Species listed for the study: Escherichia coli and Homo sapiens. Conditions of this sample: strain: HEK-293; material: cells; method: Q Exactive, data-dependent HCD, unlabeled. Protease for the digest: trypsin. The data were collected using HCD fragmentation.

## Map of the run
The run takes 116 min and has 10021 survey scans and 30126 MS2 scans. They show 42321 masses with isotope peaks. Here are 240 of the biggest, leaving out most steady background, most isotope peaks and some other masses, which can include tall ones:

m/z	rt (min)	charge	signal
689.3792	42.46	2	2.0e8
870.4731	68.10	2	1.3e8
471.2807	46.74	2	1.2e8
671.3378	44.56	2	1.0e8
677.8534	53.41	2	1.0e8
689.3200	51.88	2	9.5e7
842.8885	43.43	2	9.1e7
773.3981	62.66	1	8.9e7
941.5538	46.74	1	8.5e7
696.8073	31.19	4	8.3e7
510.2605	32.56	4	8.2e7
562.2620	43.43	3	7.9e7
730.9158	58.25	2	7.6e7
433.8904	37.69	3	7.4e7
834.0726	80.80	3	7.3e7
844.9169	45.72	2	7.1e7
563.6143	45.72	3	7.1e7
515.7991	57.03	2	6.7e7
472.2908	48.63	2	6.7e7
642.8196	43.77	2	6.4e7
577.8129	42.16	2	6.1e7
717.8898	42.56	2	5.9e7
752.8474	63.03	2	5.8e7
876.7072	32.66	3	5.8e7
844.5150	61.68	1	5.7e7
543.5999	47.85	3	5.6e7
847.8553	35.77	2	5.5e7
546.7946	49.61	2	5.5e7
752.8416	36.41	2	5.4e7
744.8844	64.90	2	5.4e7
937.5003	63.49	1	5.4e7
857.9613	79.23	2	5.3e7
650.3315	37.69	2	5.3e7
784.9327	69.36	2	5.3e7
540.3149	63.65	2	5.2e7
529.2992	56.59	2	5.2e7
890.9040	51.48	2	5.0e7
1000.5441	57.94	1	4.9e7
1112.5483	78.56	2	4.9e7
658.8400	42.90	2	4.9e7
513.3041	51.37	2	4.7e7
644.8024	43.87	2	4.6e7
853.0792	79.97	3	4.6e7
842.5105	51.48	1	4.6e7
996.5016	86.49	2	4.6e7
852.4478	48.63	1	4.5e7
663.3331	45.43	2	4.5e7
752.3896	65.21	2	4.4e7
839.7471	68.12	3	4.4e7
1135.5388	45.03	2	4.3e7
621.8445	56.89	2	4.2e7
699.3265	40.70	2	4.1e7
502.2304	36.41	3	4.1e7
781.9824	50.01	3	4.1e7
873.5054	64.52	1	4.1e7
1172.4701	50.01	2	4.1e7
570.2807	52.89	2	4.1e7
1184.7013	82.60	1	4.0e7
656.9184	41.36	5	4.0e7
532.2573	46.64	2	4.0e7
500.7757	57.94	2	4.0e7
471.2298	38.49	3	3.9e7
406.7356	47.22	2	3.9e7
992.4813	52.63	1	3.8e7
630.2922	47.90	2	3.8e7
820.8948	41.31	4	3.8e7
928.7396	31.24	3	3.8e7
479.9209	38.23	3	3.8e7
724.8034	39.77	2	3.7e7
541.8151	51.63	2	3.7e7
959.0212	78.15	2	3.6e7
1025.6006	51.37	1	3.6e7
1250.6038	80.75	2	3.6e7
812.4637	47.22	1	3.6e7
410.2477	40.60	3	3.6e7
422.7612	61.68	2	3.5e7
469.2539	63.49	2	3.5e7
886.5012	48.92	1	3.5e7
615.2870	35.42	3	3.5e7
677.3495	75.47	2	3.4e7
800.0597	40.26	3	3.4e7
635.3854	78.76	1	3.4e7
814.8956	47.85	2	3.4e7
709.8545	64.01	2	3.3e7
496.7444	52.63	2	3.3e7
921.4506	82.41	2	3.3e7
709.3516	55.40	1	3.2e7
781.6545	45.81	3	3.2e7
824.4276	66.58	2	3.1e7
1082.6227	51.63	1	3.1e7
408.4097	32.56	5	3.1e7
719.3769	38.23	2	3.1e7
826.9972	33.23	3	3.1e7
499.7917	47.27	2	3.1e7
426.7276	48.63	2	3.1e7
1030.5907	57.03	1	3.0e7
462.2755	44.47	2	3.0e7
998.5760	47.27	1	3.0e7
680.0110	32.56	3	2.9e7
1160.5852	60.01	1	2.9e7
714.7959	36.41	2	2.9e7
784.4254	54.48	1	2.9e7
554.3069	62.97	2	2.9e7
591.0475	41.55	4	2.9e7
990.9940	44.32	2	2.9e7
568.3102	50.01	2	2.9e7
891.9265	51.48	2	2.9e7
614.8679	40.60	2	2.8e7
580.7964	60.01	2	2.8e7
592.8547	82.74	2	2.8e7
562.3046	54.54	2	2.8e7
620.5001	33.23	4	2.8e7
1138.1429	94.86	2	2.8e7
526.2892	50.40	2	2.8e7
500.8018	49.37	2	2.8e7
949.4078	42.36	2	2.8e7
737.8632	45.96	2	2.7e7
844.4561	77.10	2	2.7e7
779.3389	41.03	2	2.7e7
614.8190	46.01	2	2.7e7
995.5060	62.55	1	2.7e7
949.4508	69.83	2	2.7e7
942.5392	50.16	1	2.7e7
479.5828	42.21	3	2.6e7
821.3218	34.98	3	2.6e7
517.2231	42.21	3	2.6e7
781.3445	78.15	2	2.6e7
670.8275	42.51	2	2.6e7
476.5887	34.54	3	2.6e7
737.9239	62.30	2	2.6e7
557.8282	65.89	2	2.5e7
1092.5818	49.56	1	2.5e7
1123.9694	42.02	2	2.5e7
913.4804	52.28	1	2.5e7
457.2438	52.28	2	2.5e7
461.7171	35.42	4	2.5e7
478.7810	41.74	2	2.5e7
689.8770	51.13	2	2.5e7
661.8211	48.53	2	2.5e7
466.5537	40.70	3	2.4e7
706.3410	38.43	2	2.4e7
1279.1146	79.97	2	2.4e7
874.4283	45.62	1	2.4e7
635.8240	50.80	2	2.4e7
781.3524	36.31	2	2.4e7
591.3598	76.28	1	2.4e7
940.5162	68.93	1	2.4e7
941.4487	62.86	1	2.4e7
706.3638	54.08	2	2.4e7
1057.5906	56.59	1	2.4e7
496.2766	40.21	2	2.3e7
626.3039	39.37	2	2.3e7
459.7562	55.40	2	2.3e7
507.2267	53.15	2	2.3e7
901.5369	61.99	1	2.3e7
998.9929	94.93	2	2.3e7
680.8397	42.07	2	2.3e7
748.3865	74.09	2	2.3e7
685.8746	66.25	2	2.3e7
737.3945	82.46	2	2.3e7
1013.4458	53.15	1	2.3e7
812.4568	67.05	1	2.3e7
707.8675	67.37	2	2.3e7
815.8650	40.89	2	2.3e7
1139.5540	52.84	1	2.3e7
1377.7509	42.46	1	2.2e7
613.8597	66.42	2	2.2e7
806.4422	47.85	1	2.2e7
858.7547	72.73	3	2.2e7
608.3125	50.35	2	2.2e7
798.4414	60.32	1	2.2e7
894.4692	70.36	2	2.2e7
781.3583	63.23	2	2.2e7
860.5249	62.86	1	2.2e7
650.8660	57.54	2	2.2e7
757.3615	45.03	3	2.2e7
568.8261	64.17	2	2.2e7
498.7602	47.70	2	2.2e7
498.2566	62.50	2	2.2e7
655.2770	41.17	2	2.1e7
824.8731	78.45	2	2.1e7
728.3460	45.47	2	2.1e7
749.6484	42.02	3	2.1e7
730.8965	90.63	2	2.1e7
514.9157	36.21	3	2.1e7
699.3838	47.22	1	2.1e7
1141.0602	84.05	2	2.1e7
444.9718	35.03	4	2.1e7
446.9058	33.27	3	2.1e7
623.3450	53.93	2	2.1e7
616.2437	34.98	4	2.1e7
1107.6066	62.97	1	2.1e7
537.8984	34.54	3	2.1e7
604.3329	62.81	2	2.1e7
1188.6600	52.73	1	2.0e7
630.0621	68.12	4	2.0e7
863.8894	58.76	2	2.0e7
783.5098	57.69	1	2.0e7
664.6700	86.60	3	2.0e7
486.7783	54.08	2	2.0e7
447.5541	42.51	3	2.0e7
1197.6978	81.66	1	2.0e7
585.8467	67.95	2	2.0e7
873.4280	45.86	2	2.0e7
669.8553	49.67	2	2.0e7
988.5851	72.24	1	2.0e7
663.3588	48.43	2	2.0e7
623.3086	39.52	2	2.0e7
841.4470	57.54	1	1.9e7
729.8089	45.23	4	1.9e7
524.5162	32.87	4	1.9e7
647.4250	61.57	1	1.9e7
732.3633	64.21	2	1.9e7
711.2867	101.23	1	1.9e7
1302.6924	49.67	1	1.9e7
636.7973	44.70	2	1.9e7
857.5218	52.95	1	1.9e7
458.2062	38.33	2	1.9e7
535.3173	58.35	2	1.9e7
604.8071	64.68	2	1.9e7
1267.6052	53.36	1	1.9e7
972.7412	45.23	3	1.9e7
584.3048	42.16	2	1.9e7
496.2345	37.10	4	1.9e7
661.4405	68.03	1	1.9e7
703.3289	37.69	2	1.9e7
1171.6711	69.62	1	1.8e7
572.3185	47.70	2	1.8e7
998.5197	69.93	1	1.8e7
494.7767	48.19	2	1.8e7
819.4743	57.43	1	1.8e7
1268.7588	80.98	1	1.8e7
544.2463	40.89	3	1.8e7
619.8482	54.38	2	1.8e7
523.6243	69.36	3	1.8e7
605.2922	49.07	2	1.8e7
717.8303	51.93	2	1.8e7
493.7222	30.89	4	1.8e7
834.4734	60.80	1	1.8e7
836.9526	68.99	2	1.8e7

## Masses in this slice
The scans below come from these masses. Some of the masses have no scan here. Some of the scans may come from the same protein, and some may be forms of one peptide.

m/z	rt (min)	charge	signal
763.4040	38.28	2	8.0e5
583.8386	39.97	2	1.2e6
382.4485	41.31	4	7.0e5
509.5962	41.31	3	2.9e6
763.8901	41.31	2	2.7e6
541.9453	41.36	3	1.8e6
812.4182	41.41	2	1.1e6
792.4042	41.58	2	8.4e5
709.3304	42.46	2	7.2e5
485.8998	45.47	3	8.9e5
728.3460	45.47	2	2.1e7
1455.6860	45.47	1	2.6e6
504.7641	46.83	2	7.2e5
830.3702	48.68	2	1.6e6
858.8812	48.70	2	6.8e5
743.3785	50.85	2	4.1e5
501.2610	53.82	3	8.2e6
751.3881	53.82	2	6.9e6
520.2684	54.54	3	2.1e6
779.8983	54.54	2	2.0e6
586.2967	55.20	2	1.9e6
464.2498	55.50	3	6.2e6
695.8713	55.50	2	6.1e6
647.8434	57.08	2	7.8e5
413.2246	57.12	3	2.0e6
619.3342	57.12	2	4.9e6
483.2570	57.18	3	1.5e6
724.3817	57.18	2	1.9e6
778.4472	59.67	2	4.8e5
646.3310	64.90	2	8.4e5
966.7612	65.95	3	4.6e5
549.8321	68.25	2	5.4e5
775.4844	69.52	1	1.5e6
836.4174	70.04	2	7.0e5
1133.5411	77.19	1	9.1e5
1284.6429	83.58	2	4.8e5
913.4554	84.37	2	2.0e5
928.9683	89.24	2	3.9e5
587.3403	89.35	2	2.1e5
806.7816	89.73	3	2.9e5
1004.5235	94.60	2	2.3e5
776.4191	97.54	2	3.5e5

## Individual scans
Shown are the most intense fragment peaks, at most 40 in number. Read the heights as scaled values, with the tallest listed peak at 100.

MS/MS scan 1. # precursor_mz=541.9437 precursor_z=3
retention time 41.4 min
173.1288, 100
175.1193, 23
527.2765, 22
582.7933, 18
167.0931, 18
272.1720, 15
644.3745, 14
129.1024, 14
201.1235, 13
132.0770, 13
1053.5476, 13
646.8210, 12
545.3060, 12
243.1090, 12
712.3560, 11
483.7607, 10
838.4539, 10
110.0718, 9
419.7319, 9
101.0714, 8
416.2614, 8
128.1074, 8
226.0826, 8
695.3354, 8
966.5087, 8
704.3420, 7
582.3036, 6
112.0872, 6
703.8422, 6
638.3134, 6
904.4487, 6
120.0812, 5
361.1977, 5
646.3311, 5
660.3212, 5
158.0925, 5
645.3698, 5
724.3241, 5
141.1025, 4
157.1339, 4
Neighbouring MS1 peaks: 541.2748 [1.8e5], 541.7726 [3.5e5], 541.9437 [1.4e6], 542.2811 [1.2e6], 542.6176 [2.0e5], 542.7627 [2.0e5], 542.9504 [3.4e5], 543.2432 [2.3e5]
What each peak is: 101.0714 = Q immonium | 110.0718 = H immonium | 112.0872 = R-NH3 immonium | 158.0925 = y1-NH3 | 173.1288 = a2 | 175.1193 = y1 | 201.1235 = b2 | 243.1090 = internal NQ | 416.2614 = y3 | 419.7319 = y6^2 | 483.7607 = y8^2 | 527.2765 = y9^2 | 545.3060 = y4 | 582.3036 = y10-H2O^2 | 582.7933 = y10-NH3^2 | 644.3745 = y5 | 646.3311 = y11-H2O^2 | 646.8210 = y11-NH3^2 | 703.8422 = y12-NH3^2 | 704.3420 = y12-NH3^2 iso1 | 712.3560 = y12^2 | 838.4539 = y6 | 966.5087 = y8 | 1053.5476 = y9
Possible peptides: {"SINQQSGAH[Carbamidomethyl]VELQR": "90%"}

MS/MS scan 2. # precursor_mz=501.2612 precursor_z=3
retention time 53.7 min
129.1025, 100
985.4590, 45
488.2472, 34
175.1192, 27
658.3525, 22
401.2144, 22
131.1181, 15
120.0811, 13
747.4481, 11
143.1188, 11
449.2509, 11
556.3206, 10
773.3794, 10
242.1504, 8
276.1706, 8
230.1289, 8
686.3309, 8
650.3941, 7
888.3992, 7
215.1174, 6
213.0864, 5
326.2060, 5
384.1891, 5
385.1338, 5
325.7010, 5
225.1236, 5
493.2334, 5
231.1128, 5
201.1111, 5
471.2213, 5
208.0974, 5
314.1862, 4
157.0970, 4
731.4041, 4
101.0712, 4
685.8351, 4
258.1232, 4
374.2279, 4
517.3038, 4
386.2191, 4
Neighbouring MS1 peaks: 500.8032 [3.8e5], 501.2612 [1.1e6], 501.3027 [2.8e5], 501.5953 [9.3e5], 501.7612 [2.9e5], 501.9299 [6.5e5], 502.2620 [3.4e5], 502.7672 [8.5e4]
What each peak is: 101.0712 = Q immonium | 120.0811 = F immonium | 175.1192 = y1 | 201.1111 = y3^2 | 213.0864 = internal PD | 225.1236 = b2-NH3 | 242.1504 = b2 | 276.1706 = internal FK | 384.1891 = y3-NH3 | 385.1338 = internal PDDG | 401.2144 = y3 | 471.2213 = y4-NH3 | 488.2472 = y4 | 493.2334 = y9^2 | 658.3525 = y6 | 685.8351 = y12-H2O^2 | 686.3309 = y12-NH3^2 | 773.3794 = y7 | 888.3992 = y8 | 985.4590 = y9
Possible peptides: {"IQFKPDDGISPER": "99%"}

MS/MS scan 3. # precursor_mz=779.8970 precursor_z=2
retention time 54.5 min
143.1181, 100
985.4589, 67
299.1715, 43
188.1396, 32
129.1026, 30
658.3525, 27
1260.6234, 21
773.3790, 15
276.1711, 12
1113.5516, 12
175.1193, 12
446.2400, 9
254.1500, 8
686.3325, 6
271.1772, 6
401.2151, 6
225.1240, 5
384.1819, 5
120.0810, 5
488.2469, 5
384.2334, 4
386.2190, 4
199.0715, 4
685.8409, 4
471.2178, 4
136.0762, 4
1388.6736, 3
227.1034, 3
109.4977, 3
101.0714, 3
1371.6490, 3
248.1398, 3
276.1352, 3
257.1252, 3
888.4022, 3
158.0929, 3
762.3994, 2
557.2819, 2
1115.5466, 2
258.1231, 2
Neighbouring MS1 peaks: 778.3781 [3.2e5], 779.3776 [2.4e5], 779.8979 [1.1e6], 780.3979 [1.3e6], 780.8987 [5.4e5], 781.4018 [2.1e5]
Against scan 2, this peptide measures about 57.02 Da heavier. The peaks in common include that scan's y1, y3, y4, y6, y7, y8 and y9. Shifted by that mass: that scan's b2 to 299.1715.
What each peak is: 101.0714 = Q immonium | 120.0810 = F immonium | 143.1181 = a1 | 158.0929 = y1-NH3 | 175.1193 = y1 | 227.1034 = internal PE | 248.1398 = internal QF-CO | 271.1772 = a2 | 276.1352 = internal QF | 276.1711 = internal FK | 299.1715 = b2 | 401.2151 = y3 | 446.2400 = b3 | 471.2178 = y4-NH3 | 488.2469 = y4 | 557.2819 = y10^2 | 658.3525 = y6 | 685.8409 = y12-H2O^2 | 686.3325 = y12-NH3^2 | 773.3790 = y7 | 888.4022 = y8 | 985.4589 = y9 | 1113.5516 = y10 | 1260.6234 = y11 | 1371.6490 = y12-NH3 | 1388.6736 = y12
Possible peptides: {"[Carbamidomethyl]-IQFKPDDGISPER": "85%"}

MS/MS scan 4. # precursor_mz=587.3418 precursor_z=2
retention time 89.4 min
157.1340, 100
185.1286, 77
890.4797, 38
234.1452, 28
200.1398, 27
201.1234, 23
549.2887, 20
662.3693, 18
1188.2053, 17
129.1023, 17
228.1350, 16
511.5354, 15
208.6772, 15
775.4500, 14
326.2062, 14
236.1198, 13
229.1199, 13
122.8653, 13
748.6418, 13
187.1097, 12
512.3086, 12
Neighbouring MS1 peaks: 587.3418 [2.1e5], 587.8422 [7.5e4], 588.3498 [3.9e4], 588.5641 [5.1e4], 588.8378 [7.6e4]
What each peak is: 129.1023 = y1-H2O | 157.1340 = a2 | 185.1286 = b2 | 187.1097 = internal VS | 201.1234 = internal LS | 229.1199 = internal DI | 234.1452 = y2 | 512.3086 = b5 | 549.2887 = y5 | 662.3693 = y6 | 775.4500 = y7 | 890.4797 = y8
Possible peptides: {"ALVDILSEVSK": "99%"}

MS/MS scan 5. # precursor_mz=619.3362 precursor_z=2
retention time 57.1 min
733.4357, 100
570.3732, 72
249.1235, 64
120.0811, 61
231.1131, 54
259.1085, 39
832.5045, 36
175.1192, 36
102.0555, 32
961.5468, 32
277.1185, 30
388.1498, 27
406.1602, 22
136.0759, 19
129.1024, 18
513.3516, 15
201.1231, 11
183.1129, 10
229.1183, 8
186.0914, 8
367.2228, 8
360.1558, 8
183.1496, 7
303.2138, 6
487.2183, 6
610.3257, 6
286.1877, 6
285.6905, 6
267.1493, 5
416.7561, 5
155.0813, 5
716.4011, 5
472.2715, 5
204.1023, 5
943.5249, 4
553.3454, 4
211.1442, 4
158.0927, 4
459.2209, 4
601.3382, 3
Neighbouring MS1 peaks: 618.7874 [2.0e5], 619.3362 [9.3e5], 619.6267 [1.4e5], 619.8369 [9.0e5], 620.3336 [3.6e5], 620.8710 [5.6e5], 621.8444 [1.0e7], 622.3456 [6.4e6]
What each peak is: 102.0555 = a1 | 120.0811 = F immonium | 136.0759 = Y immonium | 155.0813 = internal GP | 158.0927 = y1-NH3 | 175.1192 = y1 | 183.1496 = internal PI-CO | 201.1231 = internal EV-CO | 211.1442 = internal PI | 229.1183 = internal EV | 249.1235 = a2 | 259.1085 = b2-H2O | 277.1185 = b2 | 285.6905 = y5^2 | 286.1877 = y2-NH3 | 303.2138 = y2 | 367.2228 = y6^2 | 388.1498 = b3-H2O | 406.1602 = b3 | 416.7561 = y7^2 | 472.2715 = y8-H2O^2 | 487.2183 = b4-H2O | 513.3516 = y4 | 553.3454 = y5-NH3 | 570.3732 = y5 | 610.3257 = prec-H2O^2 | 733.4357 = y6 | 832.5045 = y7 | 961.5468 = y8
Possible peptides: {"EFEVYGPIKR": "99%"}

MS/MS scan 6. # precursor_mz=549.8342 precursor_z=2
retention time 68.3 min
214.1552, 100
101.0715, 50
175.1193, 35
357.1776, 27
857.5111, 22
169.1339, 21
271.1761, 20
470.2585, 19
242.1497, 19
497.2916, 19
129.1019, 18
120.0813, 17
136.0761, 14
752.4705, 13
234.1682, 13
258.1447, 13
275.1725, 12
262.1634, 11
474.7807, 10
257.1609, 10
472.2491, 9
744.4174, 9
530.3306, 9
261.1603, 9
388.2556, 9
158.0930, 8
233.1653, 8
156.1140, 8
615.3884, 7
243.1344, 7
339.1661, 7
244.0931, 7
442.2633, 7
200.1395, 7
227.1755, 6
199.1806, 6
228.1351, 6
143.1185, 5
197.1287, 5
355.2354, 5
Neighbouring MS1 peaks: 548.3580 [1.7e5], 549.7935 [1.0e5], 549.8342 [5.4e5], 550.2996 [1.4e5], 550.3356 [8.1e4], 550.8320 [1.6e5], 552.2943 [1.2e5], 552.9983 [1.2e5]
What each peak is: 101.0715 = a1 | 129.1019 = y1-H2O | 199.1806 = internal II-CO | 200.1395 = internal NL-CO | 214.1552 = a2 | 227.1755 = internal II | 228.1351 = internal NL | 242.1497 = b2 | 243.1344 = internal IE | 244.0931 = internal EN | 257.1609 = y2-H2O | 258.1447 = y2-NH3 | 275.1725 = y2 | 339.1661 = internal IEN-H2O | 355.2354 = b3 | 357.1776 = internal IEN | 388.2556 = y3 | 470.2585 = internal IIEN | 615.3884 = y5 | 744.4174 = y6 | 857.5111 = y7
Possible peptides: {"[Carbamidomethyl]-AIIENLIQK": "70%"}

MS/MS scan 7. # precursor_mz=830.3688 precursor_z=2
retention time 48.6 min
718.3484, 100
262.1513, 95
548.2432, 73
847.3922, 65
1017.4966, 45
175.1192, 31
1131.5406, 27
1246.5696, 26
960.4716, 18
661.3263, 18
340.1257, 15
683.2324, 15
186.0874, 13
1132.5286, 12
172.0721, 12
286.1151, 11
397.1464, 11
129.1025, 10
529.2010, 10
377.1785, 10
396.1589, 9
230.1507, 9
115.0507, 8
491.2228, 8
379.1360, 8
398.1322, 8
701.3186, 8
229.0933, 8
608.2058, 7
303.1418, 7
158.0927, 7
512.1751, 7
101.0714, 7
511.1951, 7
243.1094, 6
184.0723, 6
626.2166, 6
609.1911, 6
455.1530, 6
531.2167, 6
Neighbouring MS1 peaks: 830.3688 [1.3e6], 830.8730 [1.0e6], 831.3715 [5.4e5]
What each peak is: 101.0714 = Q immonium | 115.0507 = b2 | 158.0927 = y1-NH3 | 172.0721 = b3 | 175.1192 = y1 | 186.0874 = internal GQ | 229.0933 = b4 | 243.1094 = internal GGQ | 262.1513 = y2 | 286.1151 = b5 | 377.1785 = y3 | 396.1589 = b6-H2O | 397.1464 = b6-NH3 | 491.2228 = y4 | 511.1951 = b7-H2O | 512.1751 = b7-NH3 | 529.2010 = b7 | 531.2167 = y5-NH3 | 548.2432 = y5 | 626.2166 = b8-NH3 | 661.3263 = y6 | 683.2324 = b9-NH3 | 701.3186 = y7-NH3 | 718.3484 = y7 | 847.3922 = y8 | 960.4716 = y9 | 1017.4966 = y10 | 1131.5406 = y11 | 1246.5696 = y12
Possible peptides: {"GGGGGQDNGLEGLGNDSR": "99%"}

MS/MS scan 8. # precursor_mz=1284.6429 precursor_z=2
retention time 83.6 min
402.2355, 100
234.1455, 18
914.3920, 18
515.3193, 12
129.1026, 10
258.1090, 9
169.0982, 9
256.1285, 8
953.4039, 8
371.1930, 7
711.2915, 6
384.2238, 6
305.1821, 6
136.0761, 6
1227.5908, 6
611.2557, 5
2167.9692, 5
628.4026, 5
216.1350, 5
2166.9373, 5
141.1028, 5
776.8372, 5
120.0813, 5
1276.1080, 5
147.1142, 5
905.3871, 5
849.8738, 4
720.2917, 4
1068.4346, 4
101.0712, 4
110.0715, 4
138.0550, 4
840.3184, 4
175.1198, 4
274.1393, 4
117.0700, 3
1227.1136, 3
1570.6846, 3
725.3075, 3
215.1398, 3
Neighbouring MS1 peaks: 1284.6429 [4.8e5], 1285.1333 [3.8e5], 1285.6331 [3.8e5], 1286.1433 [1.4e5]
What each peak is: 101.0712 = Q immonium | 110.0715 = H immonium | 120.0813 = F immonium | 129.1026 = y1-H2O | 141.1028 = internal PA-CO | 147.1142 = y1 | 169.0982 = internal PA | 215.1398 = internal TI | 216.1350 = y2-H2O | 234.1455 = y2 | 256.1285 = internal PAS | 258.1090 = internal QE | 305.1821 = y3 | 371.1930 = internal IQE | 384.2238 = y4-H2O | 402.2355 = y4 | 515.3193 = y5 | 611.2557 = b6 | 628.4026 = y6 | 720.2917 = b14-H2O^2 | 725.3075 = b7 | 776.8372 = b15-H2O^2 | 840.3184 = b8 | 849.8738 = b16^2 | 905.3871 = b17-H2O^2 | 914.3920 = b17^2 | 953.4039 = b9 | 1068.4346 = b10 | 1227.1136 = y23^2 | 1276.1080 = prec-NH3^2 | 1570.6846 = b15
Possible peptides: {"N[Deamidated]GPGFHNDIDSNSTIQEILIPASK": "95%"}

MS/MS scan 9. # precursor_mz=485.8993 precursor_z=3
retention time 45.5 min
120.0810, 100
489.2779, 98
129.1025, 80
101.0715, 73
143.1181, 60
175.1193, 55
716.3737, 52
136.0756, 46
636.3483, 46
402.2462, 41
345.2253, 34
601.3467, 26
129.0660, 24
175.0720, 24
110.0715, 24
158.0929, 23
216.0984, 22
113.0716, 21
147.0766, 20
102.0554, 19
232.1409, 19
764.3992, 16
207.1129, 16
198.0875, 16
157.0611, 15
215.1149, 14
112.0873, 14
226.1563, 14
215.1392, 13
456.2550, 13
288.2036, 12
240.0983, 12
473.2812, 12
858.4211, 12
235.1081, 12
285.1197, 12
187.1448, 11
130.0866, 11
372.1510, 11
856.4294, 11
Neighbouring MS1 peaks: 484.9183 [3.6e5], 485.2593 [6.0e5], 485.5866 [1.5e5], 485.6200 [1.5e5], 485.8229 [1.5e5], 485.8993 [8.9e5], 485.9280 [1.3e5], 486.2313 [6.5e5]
What each peak is: 101.0715 = Q immonium | 112.0873 = R-NH3 immonium | 120.0810 = F immonium | 147.0766 = a2 | 157.0611 = b2-H2O | 158.0929 = y1-NH3 | 175.0720 = b2 | 175.1193 = y1 | 198.0875 = internal SQ-H2O | 207.1129 = internal FS-CO | 215.1149 = y2-NH3 | 216.0984 = internal SQ | 232.1409 = y2 | 235.1081 = internal FS | 285.1197 = b3-H2O | 345.2253 = y3 | 372.1510 = b4-H2O | 402.2462 = y4 | 489.2779 = y5 | 636.3483 = y6 | 764.3992 = y7
Possible peptides: {"SSQSSSQQFSGIGR": "99%"}

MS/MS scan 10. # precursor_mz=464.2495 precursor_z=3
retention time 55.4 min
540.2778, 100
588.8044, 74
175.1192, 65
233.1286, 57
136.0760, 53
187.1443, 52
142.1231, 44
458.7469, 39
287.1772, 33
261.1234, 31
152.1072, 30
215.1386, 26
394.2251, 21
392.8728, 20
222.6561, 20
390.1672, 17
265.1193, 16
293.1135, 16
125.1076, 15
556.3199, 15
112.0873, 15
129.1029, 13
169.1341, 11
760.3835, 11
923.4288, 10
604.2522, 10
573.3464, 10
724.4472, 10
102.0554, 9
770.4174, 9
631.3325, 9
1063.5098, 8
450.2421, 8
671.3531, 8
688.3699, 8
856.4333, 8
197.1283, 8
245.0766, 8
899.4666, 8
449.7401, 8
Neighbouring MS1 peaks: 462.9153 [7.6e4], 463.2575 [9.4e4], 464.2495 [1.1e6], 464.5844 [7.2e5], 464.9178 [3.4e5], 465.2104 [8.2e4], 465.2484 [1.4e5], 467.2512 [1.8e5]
What each peak is: 102.0554 = E immonium | 112.0873 = R-NH3 immonium | 136.0760 = Y immonium | 175.1192 = y1 | 187.1443 = a2 | 197.1283 = b2-H2O | 215.1386 = b2 | 222.6561 = y3^2 | 233.1286 = internal PY-CO | 245.0766 = internal DE | 261.1234 = internal PY | 265.1193 = internal YE-CO | 287.1772 = y4^2 | 293.1135 = internal YE | 390.1672 = internal PYE | 392.8728 = y9^3 | 394.2251 = y6^2 | 449.7401 = y7-H2O^2 | 450.2421 = y7-H2O^2 iso1 | 458.7469 = y7^2 | 540.2778 = y8^2 | 556.3199 = y4-NH3 | 573.3464 = y4 | 588.8044 = y9^2 | 671.3531 = y5-NH3 | 688.3699 = y5 | 770.4174 = y6-NH3 | 899.4666 = y7-NH3
Possible peptides: {"LTPYEVDELRR": "99%"}

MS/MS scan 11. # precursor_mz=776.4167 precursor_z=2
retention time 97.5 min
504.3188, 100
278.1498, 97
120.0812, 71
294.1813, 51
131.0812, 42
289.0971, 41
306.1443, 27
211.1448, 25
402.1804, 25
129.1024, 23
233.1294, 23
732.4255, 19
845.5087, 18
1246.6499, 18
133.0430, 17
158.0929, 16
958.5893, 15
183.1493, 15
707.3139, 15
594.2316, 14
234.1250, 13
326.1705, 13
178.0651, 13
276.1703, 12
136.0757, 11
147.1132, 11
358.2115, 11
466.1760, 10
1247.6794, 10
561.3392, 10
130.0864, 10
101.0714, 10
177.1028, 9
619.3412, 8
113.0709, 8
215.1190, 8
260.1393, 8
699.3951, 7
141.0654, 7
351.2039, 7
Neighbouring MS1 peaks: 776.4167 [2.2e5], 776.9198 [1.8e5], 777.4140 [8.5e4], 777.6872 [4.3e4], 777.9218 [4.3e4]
What each peak is: 101.0714 = Q immonium | 120.0812 = F immonium | 129.1024 = y1-H2O | 130.0864 = y1-NH3 | 131.0812 = a1 | 133.0430 = C(cam) immonium | 147.1132 = y1 | 183.1493 = internal PI-CO | 211.1448 = internal PI | 276.1703 = y2-H2O | 278.1498 = a2 | 289.0971 = internal C[Carbamidomethyl]Q | 294.1813 = y2 | 306.1443 = b2 | 326.1705 = internal LDP | 358.2115 = internal PIF | 402.1804 = internal C[Carbamidomethyl]QL | 466.1760 = b3 | 504.3188 = y4 | 594.2316 = b4 | 619.3412 = y5 | 707.3139 = b5 | 732.4255 = y6 | 845.5087 = y7 | 958.5893 = y8
Possible peptides: {"[Carbamidomethyl]-TFC[Carbamidomethyl]QLILDPIFK": "75%"}

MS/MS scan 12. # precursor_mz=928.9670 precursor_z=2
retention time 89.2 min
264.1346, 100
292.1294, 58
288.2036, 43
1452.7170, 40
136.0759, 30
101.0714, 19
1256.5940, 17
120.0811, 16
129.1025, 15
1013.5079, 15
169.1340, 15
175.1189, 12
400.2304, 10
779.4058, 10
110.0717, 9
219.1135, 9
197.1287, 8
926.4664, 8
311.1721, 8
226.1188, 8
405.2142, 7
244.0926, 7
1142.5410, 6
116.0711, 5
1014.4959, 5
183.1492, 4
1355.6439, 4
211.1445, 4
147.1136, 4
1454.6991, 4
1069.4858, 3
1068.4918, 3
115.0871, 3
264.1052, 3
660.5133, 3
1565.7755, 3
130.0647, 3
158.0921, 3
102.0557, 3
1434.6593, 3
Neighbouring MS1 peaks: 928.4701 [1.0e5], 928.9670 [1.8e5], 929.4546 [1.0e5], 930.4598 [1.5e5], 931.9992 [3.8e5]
What each peak is: 101.0714 = a1 | 102.0557 = E immonium | 120.0811 = F immonium | 136.0759 = Y immonium | 158.0921 = y1-NH3 | 169.1340 = internal PV-CO | 175.1189 = y1 | 183.1492 = internal LP-CO | 197.1287 = internal PV | 211.1445 = internal LP | 244.0926 = internal NE | 264.1346 = a2 | 288.2036 = y2 | 292.1294 = b2 | 311.1721 = internal PVN | 405.2142 = b3 | 779.4058 = y7 | 926.4664 = y8 | 1013.5079 = y9 | 1142.5410 = y10 | 1256.5940 = y11 | 1452.7170 = y13 | 1454.6991 = b13
Possible peptides: {"[Carbamidomethyl]-AYLPVNESFGFTADLR": "70%"}

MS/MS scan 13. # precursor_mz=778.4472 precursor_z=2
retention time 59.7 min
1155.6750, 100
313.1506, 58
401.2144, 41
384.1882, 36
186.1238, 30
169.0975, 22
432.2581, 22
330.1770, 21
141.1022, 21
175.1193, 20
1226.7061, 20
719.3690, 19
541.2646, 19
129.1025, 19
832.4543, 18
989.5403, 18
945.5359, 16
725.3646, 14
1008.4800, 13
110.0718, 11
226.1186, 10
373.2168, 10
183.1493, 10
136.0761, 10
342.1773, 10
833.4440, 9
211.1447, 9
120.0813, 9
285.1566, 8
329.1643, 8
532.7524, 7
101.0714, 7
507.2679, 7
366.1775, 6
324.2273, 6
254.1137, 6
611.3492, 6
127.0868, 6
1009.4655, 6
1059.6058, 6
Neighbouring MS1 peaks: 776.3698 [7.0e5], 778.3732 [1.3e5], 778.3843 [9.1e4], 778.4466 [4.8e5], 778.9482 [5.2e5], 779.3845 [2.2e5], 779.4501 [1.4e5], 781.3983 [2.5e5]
What each peak is: 141.1022 = internal AP-CO | 169.0975 = internal AP | 175.1193 = y1 | 183.1493 = internal PI-CO | 186.1238 = internal GK | 211.1447 = internal PI | 313.1506 = b3-NH3 | 324.2273 = internal PIL | 330.1770 = b3 | 373.2168 = a4 | 384.1882 = b4-NH3 | 401.2144 = b4 | 432.2581 = y4 | 611.3492 = b6 | 719.3690 = y7 | 832.4543 = y8 | 945.5359 = y9 | 1155.6750 = y11 | 1226.7061 = y12
Possible peptides: {"[Carbamidomethyl]-SGKAPILIATDVASR": "65%", "SGK[Carbamidomethyl]APILIATDVASR": "10%"}

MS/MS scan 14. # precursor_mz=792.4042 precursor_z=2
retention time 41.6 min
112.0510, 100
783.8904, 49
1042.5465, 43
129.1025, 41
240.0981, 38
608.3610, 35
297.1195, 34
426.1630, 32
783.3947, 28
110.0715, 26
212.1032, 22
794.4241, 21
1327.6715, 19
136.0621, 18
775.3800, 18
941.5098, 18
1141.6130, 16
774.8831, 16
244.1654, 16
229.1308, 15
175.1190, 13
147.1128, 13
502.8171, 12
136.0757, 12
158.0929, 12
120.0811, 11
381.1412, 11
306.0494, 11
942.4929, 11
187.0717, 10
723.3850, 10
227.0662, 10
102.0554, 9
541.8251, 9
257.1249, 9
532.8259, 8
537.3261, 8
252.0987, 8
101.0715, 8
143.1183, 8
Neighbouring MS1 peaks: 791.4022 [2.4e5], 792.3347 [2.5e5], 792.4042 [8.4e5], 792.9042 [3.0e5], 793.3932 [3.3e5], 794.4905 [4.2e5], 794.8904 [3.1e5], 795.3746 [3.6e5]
What each peak is: -
Possible peptides: no reliable match

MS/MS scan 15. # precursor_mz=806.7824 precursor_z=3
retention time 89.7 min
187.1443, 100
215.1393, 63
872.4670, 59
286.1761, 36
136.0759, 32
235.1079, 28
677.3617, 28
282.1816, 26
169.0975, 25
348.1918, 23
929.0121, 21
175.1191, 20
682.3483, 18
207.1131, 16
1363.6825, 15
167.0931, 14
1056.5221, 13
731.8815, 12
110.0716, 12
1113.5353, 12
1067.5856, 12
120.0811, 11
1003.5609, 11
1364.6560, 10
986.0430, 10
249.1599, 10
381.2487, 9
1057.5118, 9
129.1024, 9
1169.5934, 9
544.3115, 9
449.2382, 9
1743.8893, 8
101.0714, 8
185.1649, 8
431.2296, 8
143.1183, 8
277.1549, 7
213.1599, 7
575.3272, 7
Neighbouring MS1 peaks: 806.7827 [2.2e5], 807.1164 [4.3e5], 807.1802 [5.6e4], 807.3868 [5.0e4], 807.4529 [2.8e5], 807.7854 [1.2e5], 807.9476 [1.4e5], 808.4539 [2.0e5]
What each peak is: 101.0714 = Q immonium | 110.0716 = H immonium | 136.0759 = Y immonium | 169.0975 = internal PA | 175.1191 = y1 | 185.1649 = internal IV-CO | 187.1443 = a2 | 207.1131 = internal AY-CO | 213.1599 = internal IV | 215.1393 = b2 | 235.1079 = internal AY | 249.1599 = internal YL-CO | 277.1549 = internal YL | 282.1816 = internal LPA | 286.1761 = b3 | 348.1918 = internal LAY | 381.2487 = internal PAIV | 431.2296 = b4-H2O | 449.2382 = b4 | 544.3115 = b5-H2O | 575.3272 = internal PAIVH[Carbamidomethyl] | 677.3617 = y5 | 682.3483 = y10^2 | 731.8815 = y11^2 | 872.4670 = y14^2 | 929.0121 = y15^2 | 1056.5221 = y8 | 1363.6825 = y10
Possible peptides: {"TLAYLLPAIVH[Carbamidomethyl]INHQPYLER": "70%"}

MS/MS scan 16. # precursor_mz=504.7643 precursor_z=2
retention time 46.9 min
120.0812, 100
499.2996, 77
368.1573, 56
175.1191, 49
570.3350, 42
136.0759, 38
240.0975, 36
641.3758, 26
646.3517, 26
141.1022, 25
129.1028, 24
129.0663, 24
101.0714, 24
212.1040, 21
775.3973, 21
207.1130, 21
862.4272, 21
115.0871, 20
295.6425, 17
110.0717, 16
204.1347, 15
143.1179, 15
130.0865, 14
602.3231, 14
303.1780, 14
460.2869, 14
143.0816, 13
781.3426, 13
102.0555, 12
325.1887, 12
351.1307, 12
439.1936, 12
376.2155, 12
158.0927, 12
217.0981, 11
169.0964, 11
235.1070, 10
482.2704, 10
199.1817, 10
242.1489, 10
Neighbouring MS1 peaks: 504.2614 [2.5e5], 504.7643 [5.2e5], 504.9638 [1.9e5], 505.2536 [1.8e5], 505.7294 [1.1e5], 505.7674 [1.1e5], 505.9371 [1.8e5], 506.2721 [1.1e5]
What each peak is: 101.0714 = Q immonium | 158.0927 = y1-NH3 | 175.1191 = y1 | 212.1040 = a2 | 240.0975 = b2 | 325.1887 = internal PNL | 351.1307 = b3-NH3 | 368.1573 = b3 | 439.1936 = b4 | 482.2704 = y4-NH3 | 499.2996 = y4 | 570.3350 = y5 | 641.3758 = y6
Possible peptides: {"[Gln->pyro-Glu]-QQQAAPNLR": "99%"}

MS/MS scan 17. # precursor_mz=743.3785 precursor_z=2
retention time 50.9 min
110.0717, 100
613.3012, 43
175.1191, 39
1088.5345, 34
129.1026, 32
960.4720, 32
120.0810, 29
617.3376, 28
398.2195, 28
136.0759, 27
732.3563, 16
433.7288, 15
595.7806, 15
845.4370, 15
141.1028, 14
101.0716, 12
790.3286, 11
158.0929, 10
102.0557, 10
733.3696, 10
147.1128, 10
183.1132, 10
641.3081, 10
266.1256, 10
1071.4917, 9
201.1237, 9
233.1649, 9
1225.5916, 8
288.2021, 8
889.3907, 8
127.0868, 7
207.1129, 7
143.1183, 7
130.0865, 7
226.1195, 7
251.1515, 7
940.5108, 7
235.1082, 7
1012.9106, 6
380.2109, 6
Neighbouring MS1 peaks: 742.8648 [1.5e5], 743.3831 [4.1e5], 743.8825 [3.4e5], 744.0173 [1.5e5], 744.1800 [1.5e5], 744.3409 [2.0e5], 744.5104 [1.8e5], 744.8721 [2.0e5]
What each peak is: 101.0716 = Q immonium | 110.0717 = H immonium | 120.0810 = F immonium | 158.0929 = y1-NH3 | 175.1191 = y1 | 233.1649 = a2 | 251.1515 = internal LH | 266.1256 = internal HQ | 288.2021 = y2 | 380.2109 = b3-H2O | 398.2195 = b3 | 613.3012 = y11^2 | 617.3376 = y6 | 641.3081 = b5 | 732.3563 = y7 | 960.4720 = y9 | 1088.5345 = y10 | 1225.5916 = y11
Possible peptides: {"FLHQDIDSGQGIR": "99%"}

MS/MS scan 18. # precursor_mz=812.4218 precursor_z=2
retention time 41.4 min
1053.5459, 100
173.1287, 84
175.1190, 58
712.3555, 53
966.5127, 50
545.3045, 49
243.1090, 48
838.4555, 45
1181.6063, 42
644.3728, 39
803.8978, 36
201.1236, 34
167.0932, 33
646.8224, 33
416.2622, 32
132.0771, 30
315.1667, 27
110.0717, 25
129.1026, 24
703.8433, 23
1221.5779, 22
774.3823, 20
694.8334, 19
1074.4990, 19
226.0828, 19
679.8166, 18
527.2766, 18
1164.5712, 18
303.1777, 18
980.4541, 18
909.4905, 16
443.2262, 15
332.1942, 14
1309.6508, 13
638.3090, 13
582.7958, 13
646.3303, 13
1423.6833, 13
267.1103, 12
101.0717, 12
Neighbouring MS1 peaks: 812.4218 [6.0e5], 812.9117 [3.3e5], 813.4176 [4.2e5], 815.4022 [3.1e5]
Same neutral mass as scan 1, in a different charge state and at about the same time. Shared peaks include scan 1's y3, y4, y5, y6, y8, y9, y9^2 and y12^2.
What each peak is: 101.0717 = Q immonium | 110.0717 = H immonium | 173.1287 = a2 | 175.1190 = y1 | 201.1236 = b2 | 243.1090 = internal NQ | 303.1777 = y2 | 315.1667 = b3 | 416.2622 = y3 | 443.2262 = b4 | 527.2766 = y9^2 | 545.3045 = y4 | 582.7958 = y10-NH3^2 | 644.3728 = y5 | 646.3303 = y11-H2O^2 | 646.8224 = y11-NH3^2 | 703.8433 = y12-NH3^2 | 712.3555 = y12^2 | 803.8978 = prec-NH3^2 | 838.4555 = y6 | 909.4905 = y7 | 966.5127 = y8 | 980.4541 = b9 | 1053.5459 = y9 | 1164.5712 = y10-NH3 | 1181.6063 = y10 | 1309.6508 = y11
Possible peptides: {"SINQQSGAH[Carbamidomethyl]VELQR": "90%"}

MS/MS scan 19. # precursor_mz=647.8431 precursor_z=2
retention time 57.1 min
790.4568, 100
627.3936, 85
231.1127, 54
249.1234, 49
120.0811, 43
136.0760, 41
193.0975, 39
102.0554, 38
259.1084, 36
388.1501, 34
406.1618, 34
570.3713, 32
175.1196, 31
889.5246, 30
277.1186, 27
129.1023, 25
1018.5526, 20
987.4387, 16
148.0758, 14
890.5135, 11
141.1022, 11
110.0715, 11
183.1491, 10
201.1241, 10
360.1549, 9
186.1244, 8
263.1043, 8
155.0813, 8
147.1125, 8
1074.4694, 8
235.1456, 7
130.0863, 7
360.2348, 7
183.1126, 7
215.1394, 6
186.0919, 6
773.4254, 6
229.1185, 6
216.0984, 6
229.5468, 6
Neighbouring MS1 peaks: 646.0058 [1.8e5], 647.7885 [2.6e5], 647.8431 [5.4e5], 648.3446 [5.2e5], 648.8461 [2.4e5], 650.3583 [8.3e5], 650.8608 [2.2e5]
Against scan 5, the neutral mass is about 57.01 Da heavier. Recurring here: that scan's b2, b3 and y1. Moved by the same mass: that scan's y2 to 360.2348, y4 to 570.3713, y5 to 627.3936, y6 to 790.4568, y7 to 889.5246.
What each peak is: 102.0554 = a1 | 120.0811 = F immonium | 136.0760 = Y immonium | 155.0813 = internal GP | 175.1196 = y1 | 201.1241 = internal EV-CO | 229.1185 = internal EV | 249.1234 = a2 | 259.1084 = b2-H2O | 277.1186 = b2 | 360.2348 = y2 | 388.1501 = b3-H2O | 406.1618 = b3 | 570.3713 = y4 | 627.3936 = y5 | 773.4254 = y6-NH3 | 790.4568 = y6 | 889.5246 = y7
Possible peptides: {"EFEVYGPIK[Carbamidomethyl]R": "90%"}

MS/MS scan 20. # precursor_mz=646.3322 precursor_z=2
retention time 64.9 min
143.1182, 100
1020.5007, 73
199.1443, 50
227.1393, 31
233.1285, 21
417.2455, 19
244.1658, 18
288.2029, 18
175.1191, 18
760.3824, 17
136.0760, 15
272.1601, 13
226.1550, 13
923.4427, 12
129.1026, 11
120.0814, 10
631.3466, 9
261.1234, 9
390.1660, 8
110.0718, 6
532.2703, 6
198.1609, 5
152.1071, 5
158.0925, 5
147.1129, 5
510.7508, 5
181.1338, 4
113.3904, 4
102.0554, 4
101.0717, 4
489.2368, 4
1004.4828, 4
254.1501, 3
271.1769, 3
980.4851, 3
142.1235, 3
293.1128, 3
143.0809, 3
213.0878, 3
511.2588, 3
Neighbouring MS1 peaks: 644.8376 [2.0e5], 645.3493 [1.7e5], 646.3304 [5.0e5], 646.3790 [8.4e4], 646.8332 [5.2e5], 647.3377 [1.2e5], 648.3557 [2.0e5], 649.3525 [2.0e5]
What each peak is: 102.0554 = E immonium | 136.0760 = Y immonium | 143.1182 = a1 | 158.0925 = y1-NH3 | 175.1191 = y1 | 233.1285 = internal PY-CO | 244.1658 = a2 | 254.1501 = b2-H2O | 261.1234 = internal PY | 271.1769 = y2-NH3 | 272.1601 = b2 | 288.2029 = y2 | 293.1128 = internal YE | 390.1660 = internal PYE | 417.2455 = y3 | 489.2368 = internal PYEV | 510.7508 = y8^2 | 532.2703 = b4 | 631.3466 = y5 | 760.3824 = b6 | 923.4427 = y7 | 1020.5007 = y8
Possible peptides: {"[Carbamidomethyl]-LTPYEVDELR": "70%"}

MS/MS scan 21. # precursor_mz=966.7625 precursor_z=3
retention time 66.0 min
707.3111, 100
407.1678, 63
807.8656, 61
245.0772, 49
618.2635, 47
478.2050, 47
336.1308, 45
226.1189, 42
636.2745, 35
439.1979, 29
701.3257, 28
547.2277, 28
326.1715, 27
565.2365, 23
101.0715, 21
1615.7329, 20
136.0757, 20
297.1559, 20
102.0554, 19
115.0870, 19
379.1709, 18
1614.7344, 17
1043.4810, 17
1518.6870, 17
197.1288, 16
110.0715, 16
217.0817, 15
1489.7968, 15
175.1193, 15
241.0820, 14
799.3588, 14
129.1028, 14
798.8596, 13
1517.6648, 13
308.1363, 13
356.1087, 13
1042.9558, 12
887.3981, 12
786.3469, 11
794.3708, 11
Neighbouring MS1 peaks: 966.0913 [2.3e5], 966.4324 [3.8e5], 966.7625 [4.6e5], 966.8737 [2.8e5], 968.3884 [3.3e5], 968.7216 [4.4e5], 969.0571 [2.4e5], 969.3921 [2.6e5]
What each peak is: -
Possible peptides: unassigned

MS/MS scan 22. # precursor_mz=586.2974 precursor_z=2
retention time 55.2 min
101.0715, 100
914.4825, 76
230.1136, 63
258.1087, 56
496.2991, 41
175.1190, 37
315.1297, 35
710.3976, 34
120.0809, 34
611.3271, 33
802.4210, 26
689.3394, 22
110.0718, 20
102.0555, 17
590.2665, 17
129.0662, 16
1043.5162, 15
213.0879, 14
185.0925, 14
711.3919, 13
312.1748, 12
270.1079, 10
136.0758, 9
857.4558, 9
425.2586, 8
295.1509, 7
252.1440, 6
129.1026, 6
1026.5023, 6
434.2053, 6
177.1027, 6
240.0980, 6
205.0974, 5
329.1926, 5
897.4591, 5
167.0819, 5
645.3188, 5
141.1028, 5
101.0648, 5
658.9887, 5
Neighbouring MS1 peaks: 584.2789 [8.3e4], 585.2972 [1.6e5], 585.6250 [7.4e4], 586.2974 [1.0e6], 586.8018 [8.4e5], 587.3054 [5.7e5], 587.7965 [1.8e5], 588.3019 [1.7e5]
What each peak is: 101.0715 = a1 | 102.0555 = E immonium | 110.0718 = H immonium | 120.0809 = F immonium | 129.0662 = b1 | 175.1190 = y1 | 177.1027 = internal GF-CO | 205.0974 = internal GF | 230.1136 = a2 | 240.0980 = b2-H2O | 258.1087 = b2 | 295.1509 = y2-NH3 | 312.1748 = y2 | 315.1297 = b3 | 425.2586 = y3 | 496.2991 = y4 | 611.3271 = y5 | 710.3976 = y6 | 857.4558 = y7 | 897.4591 = y8-NH3 | 914.4825 = y8 | 1026.5023 = y9-NH3 | 1043.5162 = y9
Possible peptides: {"[Carbamidomethyl]-AEGFVDALHR": "85%"}

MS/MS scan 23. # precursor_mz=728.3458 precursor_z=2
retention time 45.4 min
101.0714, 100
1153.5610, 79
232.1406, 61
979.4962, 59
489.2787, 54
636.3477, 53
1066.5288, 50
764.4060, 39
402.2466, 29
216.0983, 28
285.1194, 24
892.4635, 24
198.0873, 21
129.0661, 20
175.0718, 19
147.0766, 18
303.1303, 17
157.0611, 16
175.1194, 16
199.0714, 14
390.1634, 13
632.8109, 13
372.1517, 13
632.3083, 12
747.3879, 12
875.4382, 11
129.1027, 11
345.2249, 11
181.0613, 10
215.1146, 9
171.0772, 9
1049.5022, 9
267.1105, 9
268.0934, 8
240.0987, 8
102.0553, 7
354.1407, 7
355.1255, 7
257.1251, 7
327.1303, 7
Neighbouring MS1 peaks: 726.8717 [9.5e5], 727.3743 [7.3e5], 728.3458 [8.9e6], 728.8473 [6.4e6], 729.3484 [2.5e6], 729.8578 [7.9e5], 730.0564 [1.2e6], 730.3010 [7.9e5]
The same neutral mass as scan 9, at another charge and at about the same time. Shared peaks include scan 9's b2, y1, y2, y3, y4, y5, y6 and y7.
What each peak is: 101.0714 = Q immonium | 147.0766 = a2 | 157.0611 = b2-H2O | 175.0718 = b2 | 175.1194 = y1 | 198.0873 = internal SQ-H2O | 215.1146 = y2-NH3 | 216.0983 = internal SQ | 232.1406 = y2 | 257.1251 = internal QQ | 285.1194 = b3-H2O | 303.1303 = b3 | 345.2249 = y3 | 372.1517 = b4-H2O | 390.1634 = b4 | 402.2466 = y4 | 489.2787 = y5 | 632.3083 = y12-H2O^2 | 632.8109 = y12-H2O^2 iso1 | 636.3477 = y6 | 764.4060 = y7 | 875.4382 = y8-NH3 | 892.4635 = y8 | 979.4962 = y9 | 1049.5022 = y10-NH3 | 1066.5288 = y10 | 1153.5610 = y11
Possible peptides: {"SSQSSSQQFSGIGR": "99%"}

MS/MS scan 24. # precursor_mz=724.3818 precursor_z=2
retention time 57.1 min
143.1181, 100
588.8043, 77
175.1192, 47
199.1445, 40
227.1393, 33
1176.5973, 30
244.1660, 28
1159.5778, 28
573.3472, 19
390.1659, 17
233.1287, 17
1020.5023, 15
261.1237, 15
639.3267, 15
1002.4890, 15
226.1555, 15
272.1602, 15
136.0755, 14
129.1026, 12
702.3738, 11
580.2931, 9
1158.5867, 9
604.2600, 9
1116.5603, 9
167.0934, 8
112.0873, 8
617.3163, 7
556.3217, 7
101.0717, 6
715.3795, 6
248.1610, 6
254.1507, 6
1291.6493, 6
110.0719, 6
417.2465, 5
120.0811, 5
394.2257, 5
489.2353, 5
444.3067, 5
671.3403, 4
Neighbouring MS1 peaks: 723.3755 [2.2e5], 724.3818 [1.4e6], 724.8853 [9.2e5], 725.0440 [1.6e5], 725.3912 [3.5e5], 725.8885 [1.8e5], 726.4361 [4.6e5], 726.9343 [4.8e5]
Against scan 10, the neutral mass is about 57.02 Da heavier. Recurring here: that scan's y1, y4, y6^2 and y9^2. Shifted by that mass: scan 10's b2 to 272.1602.
What each peak is: 112.0873 = R-NH3 immonium | 136.0755 = Y immonium | 143.1181 = a1 | 175.1192 = y1 | 233.1287 = internal PY-CO | 244.1660 = a2 | 254.1507 = b2-H2O | 261.1237 = internal PY | 272.1602 = b2 | 390.1659 = internal PYE | 394.2257 = y6^2 | 444.3067 = y3 | 489.2353 = internal PYEV | 556.3217 = y4-NH3 | 573.3472 = y4 | 580.2931 = y9-NH3^2 | 588.8043 = y9^2 | 604.2600 = internal PYEVD | 639.3267 = y10^2 | 671.3403 = y5-NH3 | 715.3795 = prec-H2O^2 | 1158.5867 = y9-H2O | 1159.5778 = y9-NH3 | 1176.5973 = y9
Possible peptides: {"[Carbamidomethyl]-LTPYEVDELRR": "90%"}

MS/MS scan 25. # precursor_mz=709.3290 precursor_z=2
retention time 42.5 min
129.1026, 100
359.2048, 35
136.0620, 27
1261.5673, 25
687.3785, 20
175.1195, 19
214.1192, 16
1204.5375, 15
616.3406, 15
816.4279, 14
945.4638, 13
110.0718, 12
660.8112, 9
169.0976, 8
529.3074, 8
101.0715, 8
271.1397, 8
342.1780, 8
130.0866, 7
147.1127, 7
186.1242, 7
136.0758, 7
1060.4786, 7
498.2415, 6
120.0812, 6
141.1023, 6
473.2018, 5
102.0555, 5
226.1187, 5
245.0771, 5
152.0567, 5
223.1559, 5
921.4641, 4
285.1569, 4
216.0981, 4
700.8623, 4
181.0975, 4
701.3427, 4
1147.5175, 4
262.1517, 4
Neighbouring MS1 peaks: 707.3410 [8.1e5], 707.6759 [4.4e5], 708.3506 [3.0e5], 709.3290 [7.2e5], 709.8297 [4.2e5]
What each peak is: 102.0555 = E immonium | 129.1026 = a1 | 175.1195 = y1 | 186.1242 = a2 | 214.1192 = b2 | 216.0981 = internal ASG | 245.0771 = internal DE | 262.1517 = y2 | 271.1397 = b3 | 342.1780 = y3-NH3 | 359.2048 = y3 | 473.2018 = b5 | 529.3074 = y5 | 616.3406 = y6 | 687.3785 = y7 | 816.4279 = y8 | 945.4638 = y9 | 1060.4786 = y10 | 1147.5175 = y11 | 1204.5375 = y12 | 1261.5673 = y13
Possible peptides: {"[Carbamidomethyl]-VGGSDEEASGIPSR": "85%"}

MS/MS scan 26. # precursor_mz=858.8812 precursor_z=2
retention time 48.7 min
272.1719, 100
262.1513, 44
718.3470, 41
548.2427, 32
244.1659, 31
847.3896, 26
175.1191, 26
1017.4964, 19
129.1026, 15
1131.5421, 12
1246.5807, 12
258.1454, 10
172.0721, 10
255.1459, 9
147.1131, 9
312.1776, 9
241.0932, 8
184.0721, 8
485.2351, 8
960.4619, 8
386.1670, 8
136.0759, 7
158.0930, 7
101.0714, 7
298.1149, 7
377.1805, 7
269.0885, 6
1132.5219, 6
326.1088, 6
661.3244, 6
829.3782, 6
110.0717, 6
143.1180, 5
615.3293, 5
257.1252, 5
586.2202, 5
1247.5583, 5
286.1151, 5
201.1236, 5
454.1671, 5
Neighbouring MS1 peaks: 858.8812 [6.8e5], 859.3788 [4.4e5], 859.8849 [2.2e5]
Relative to scan 7, this peptide measures about 57.02 Da heavier. Shared peaks include that scan's y3, y5, y6, y7, y8, y10, y11 and y12. Shifted by that mass: scan 7's b2 to 172.0721, b4 to 286.1151, b7 to 586.2202.
What each peak is: 101.0714 = Q immonium | 158.0930 = y1-NH3 | 172.0721 = b2 | 175.1191 = y1 | 262.1513 = y2 | 286.1151 = b4 | 377.1805 = y3 | 454.1671 = b6-NH3 | 548.2427 = y5 | 586.2202 = b7 | 661.3244 = y6 | 718.3470 = y7 | 829.3782 = y8-H2O | 847.3896 = y8 | 1017.4964 = y10 | 1131.5421 = y11 | 1246.5807 = y12
Possible peptides: {"[Carbamidomethyl]-GGGGGQDNGLEGLGNDSR": "55%"}

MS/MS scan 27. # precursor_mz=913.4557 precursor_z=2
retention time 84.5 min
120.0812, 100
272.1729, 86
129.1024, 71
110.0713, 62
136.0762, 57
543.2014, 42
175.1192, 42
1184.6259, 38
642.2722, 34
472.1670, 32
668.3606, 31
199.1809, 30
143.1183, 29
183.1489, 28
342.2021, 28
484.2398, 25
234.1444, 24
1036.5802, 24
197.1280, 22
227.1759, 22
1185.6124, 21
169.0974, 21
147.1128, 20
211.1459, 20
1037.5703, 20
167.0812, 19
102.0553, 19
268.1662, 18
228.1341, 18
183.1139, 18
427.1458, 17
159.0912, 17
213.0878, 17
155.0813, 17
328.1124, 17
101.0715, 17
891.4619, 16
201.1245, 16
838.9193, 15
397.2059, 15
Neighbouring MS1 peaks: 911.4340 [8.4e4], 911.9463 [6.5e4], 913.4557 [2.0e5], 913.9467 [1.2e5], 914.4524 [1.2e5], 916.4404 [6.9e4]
What each peak is: 101.0715 = Q immonium | 120.0812 = F immonium | 129.1024 = y1-H2O | 136.0762 = Y immonium | 147.1128 = y1 | 234.1444 = y2 | 328.1124 = internal PDD | 397.2059 = y3 | 472.1670 = b4 | 484.2398 = y4 | 543.2014 = b5 | 642.2722 = b6 | 668.3606 = y6 | 1037.5703 = y9 | 1184.6259 = y10
Possible peptides: {"[Carbamidomethyl]-SPDDAVFQQIALSYSK": "70%"}

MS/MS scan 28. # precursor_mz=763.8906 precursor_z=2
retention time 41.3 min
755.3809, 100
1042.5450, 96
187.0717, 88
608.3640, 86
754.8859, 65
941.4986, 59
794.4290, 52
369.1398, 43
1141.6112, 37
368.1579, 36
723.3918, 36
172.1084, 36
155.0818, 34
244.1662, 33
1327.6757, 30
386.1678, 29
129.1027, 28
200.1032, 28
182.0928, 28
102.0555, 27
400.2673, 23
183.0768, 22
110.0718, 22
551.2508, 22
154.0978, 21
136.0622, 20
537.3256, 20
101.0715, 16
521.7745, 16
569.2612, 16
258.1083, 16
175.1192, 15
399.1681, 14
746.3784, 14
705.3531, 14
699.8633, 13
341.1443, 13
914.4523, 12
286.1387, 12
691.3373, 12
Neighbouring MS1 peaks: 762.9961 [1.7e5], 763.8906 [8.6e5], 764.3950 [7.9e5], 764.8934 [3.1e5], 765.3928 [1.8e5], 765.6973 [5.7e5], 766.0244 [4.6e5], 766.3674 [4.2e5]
What each peak is: 101.0715 = a1 | 102.0555 = E immonium | 110.0718 = H immonium | 129.1027 = y1-H2O | 172.1084 = a2 | 182.0928 = b2-H2O | 183.0768 = b2-NH3 | 187.0717 = internal GE | 200.1032 = b2 | 244.1662 = y2 | 258.1083 = internal AGE | 286.1387 = internal GEV | 368.1579 = b4-H2O | 369.1398 = b4-NH3 | 386.1678 = b4 | 400.2673 = y3 | 521.7745 = y9^2 | 537.3256 = y4 | 569.2612 = b6-NH3 | 608.3640 = y5 | 699.8633 = y13^2 | 723.3918 = y6 | 754.8859 = prec-H2O^2 | 755.3809 = prec-NH3^2 | 794.4290 = y7 | 941.4986 = y8 | 1042.5450 = y9 | 1141.6112 = y10 | 1327.6757 = y12
Possible peptides: {"QAGEVTFADAHRPK": "99%"}

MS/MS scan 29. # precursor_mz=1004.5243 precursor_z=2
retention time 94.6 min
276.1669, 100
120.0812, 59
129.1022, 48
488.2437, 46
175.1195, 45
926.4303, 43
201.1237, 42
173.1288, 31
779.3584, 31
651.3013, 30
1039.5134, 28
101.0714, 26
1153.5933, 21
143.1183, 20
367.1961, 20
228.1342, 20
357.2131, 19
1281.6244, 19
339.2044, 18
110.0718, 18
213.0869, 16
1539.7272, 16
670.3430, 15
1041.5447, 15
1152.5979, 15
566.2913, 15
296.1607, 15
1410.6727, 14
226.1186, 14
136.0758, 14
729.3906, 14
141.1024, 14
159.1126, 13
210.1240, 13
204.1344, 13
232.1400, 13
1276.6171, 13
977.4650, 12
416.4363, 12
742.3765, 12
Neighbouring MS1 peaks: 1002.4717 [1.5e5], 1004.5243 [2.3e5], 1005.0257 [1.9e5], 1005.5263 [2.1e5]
What each peak is: 101.0714 = Q immonium | 120.0812 = F immonium | 136.0758 = Y immonium | 173.1288 = a2 | 175.1195 = y1 | 201.1237 = b2 | 213.0869 = internal PD | 276.1669 = y2 | 339.2044 = b4-H2O | 357.2131 = b4 | 488.2437 = y4 | 651.3013 = y5 | 779.3584 = y6 | 926.4303 = y7 | 1039.5134 = y8 | 1152.5979 = y9 | 1153.5933 = y9 iso1 | 1281.6244 = y10 | 1410.6727 = y11
Possible peptides: {"SLVGLQEELLFQYPDTR": "99%"}

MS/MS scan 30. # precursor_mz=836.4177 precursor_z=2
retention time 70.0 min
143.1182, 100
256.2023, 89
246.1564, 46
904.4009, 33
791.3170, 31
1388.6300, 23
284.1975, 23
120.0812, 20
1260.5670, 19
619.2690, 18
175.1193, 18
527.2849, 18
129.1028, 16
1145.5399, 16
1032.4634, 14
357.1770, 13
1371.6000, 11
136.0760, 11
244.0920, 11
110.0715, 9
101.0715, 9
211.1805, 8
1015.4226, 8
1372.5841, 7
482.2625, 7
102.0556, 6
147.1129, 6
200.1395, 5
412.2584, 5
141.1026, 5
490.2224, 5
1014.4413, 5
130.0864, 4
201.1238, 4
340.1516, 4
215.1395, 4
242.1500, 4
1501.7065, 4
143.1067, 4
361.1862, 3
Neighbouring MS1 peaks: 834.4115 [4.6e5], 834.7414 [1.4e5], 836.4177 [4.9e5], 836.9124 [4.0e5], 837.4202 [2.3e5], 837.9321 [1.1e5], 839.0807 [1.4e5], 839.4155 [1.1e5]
What each peak is: 101.0715 = Q immonium | 102.0556 = E immonium | 143.1182 = a1 | 175.1193 = y1 | 242.1500 = internal LQ | 244.0920 = internal QD | 246.1564 = y2 | 256.2023 = a2 | 284.1975 = b2 | 357.1770 = internal LQD | 361.1862 = y3 | 412.2584 = b3 | 490.2224 = y4 | 527.2849 = b4 | 619.2690 = y5 | 791.3170 = y7 | 904.4009 = y8 | 1014.4413 = y9-H2O | 1015.4226 = y9-NH3 | 1032.4634 = y9 | 1145.5399 = y10 | 1260.5670 = y11 | 1371.6000 = y12-NH3 | 1388.6300 = y12 | 1501.7065 = y13
Possible peptides: {"[Carbamidomethyl]-LLQDLQLGDEEDAR": "80%"}

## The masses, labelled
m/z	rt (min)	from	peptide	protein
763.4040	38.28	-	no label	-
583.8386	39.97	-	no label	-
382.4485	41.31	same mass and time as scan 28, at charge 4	QAGEVTFADAHRPK	SRSF5
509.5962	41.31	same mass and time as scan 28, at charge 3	QAGEVTFADAHRPK	SRSF5
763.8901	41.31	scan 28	QAGEVTFADAHRPK	SRSF5
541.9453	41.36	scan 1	SINQQSGAH[Carbamidomethyl]VELQR	FUBP3
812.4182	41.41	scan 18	SINQQSGAH[Carbamidomethyl]VELQR	FUBP3
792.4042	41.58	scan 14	no label	-
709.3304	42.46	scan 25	[Carbamidomethyl]-VGGSDEEASGIPSR	PPAN
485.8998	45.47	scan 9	SSQSSSQQFSGIGR	DDX17
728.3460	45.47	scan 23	SSQSSSQQFSGIGR	DDX17
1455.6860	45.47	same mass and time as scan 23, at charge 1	SSQSSSQQFSGIGR	DDX17
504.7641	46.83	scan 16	[Gln->pyro-Glu]-QQQAAPNLR	BMS1
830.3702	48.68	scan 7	GGGGGQDNGLEGLGNDSR	SNRNP70
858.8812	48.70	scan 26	[Carbamidomethyl]-GGGGGQDNGLEGLGNDSR (uncertain)	SNRNP70, if the peptide is right
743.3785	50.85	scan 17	FLHQDIDSGQGIR	IGF2R
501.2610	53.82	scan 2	IQFKPDDGISPER	FUBP3
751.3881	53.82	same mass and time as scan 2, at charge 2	IQFKPDDGISPER	FUBP3
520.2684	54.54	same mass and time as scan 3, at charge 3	[Carbamidomethyl]-IQFKPDDGISPER	FUBP3
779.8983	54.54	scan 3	[Carbamidomethyl]-IQFKPDDGISPER	FUBP3
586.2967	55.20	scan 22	[Carbamidomethyl]-AEGFVDALHR	FUBP3
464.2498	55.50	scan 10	LTPYEVDELRR	DDX17
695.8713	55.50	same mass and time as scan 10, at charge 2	LTPYEVDELRR	DDX17
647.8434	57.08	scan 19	EFEVYGPIK[Carbamidomethyl]R	SNRNP70
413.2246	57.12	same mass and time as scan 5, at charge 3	EFEVYGPIKR	SNRNP70
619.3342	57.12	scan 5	EFEVYGPIKR	SNRNP70
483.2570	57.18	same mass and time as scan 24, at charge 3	[Carbamidomethyl]-LTPYEVDELRR	DDX17
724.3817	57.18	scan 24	[Carbamidomethyl]-LTPYEVDELRR	DDX17
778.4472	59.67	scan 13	[Carbamidomethyl]-SGKAPILIATDVASR (uncertain)	DDX17, if the peptide is right
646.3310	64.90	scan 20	[Carbamidomethyl]-LTPYEVDELR (uncertain)	DDX17, if the peptide is right
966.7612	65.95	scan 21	no label	-
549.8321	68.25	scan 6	[Carbamidomethyl]-AIIENLIQK (uncertain)	CPD, if the peptide is right
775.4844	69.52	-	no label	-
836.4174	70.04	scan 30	[Carbamidomethyl]-LLQDLQLGDEEDAR (uncertain)	BMS1, if the peptide is right
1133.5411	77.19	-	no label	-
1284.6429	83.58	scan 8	N[Deamidated]GPGFHNDIDSNSTIQEILIPASK	FUBP3
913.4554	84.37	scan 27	[Carbamidomethyl]-SPDDAVFQQIALSYSK (uncertain)	CPD, if the peptide is right
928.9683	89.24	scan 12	[Carbamidomethyl]-AYLPVNESFGFTADLR (uncertain)	EEF2, if the peptide is right
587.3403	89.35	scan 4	ALVDILSEVSK	MYBBP1A
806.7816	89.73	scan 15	TLAYLLPAIVH[Carbamidomethyl]INHQPYLER (uncertain)	DDX17, if the peptide is right
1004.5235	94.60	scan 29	SLVGLQEELLFQYPDTR	AATF
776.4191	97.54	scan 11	[Carbamidomethyl]-TFC[Carbamidomethyl]QLILDPIFK (uncertain)	EEF2, if the peptide is right

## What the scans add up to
- Scans 1, 2, 3, 8, 18 and 22: 4 peptides of Far upstream element-binding protein 3 (FUBP3, Q96I24, Homo sapiens). These scans cover residues 16-25, 150-173, 287-299 and 379-392 of its 572 residues.
- Scans 5, 7 and 19: 2 peptides of U1 small nuclear ribonucleoprotein 70 kDa (SNRNP70, P08621, Homo sapiens). These scans cover residues 122-131 and 394-411 of its 437 residues. Scan 26 may belong here too.
- Scans 9, 10, 23 and 24: 2 peptides of Probable ATP-dependent RNA helicase DDX17 (DDX17, Q92841, Homo sapiens). These scans cover residues 144-154 and 671-684 of its 729 residues. Scans 13, 15 and 20 may belong here too.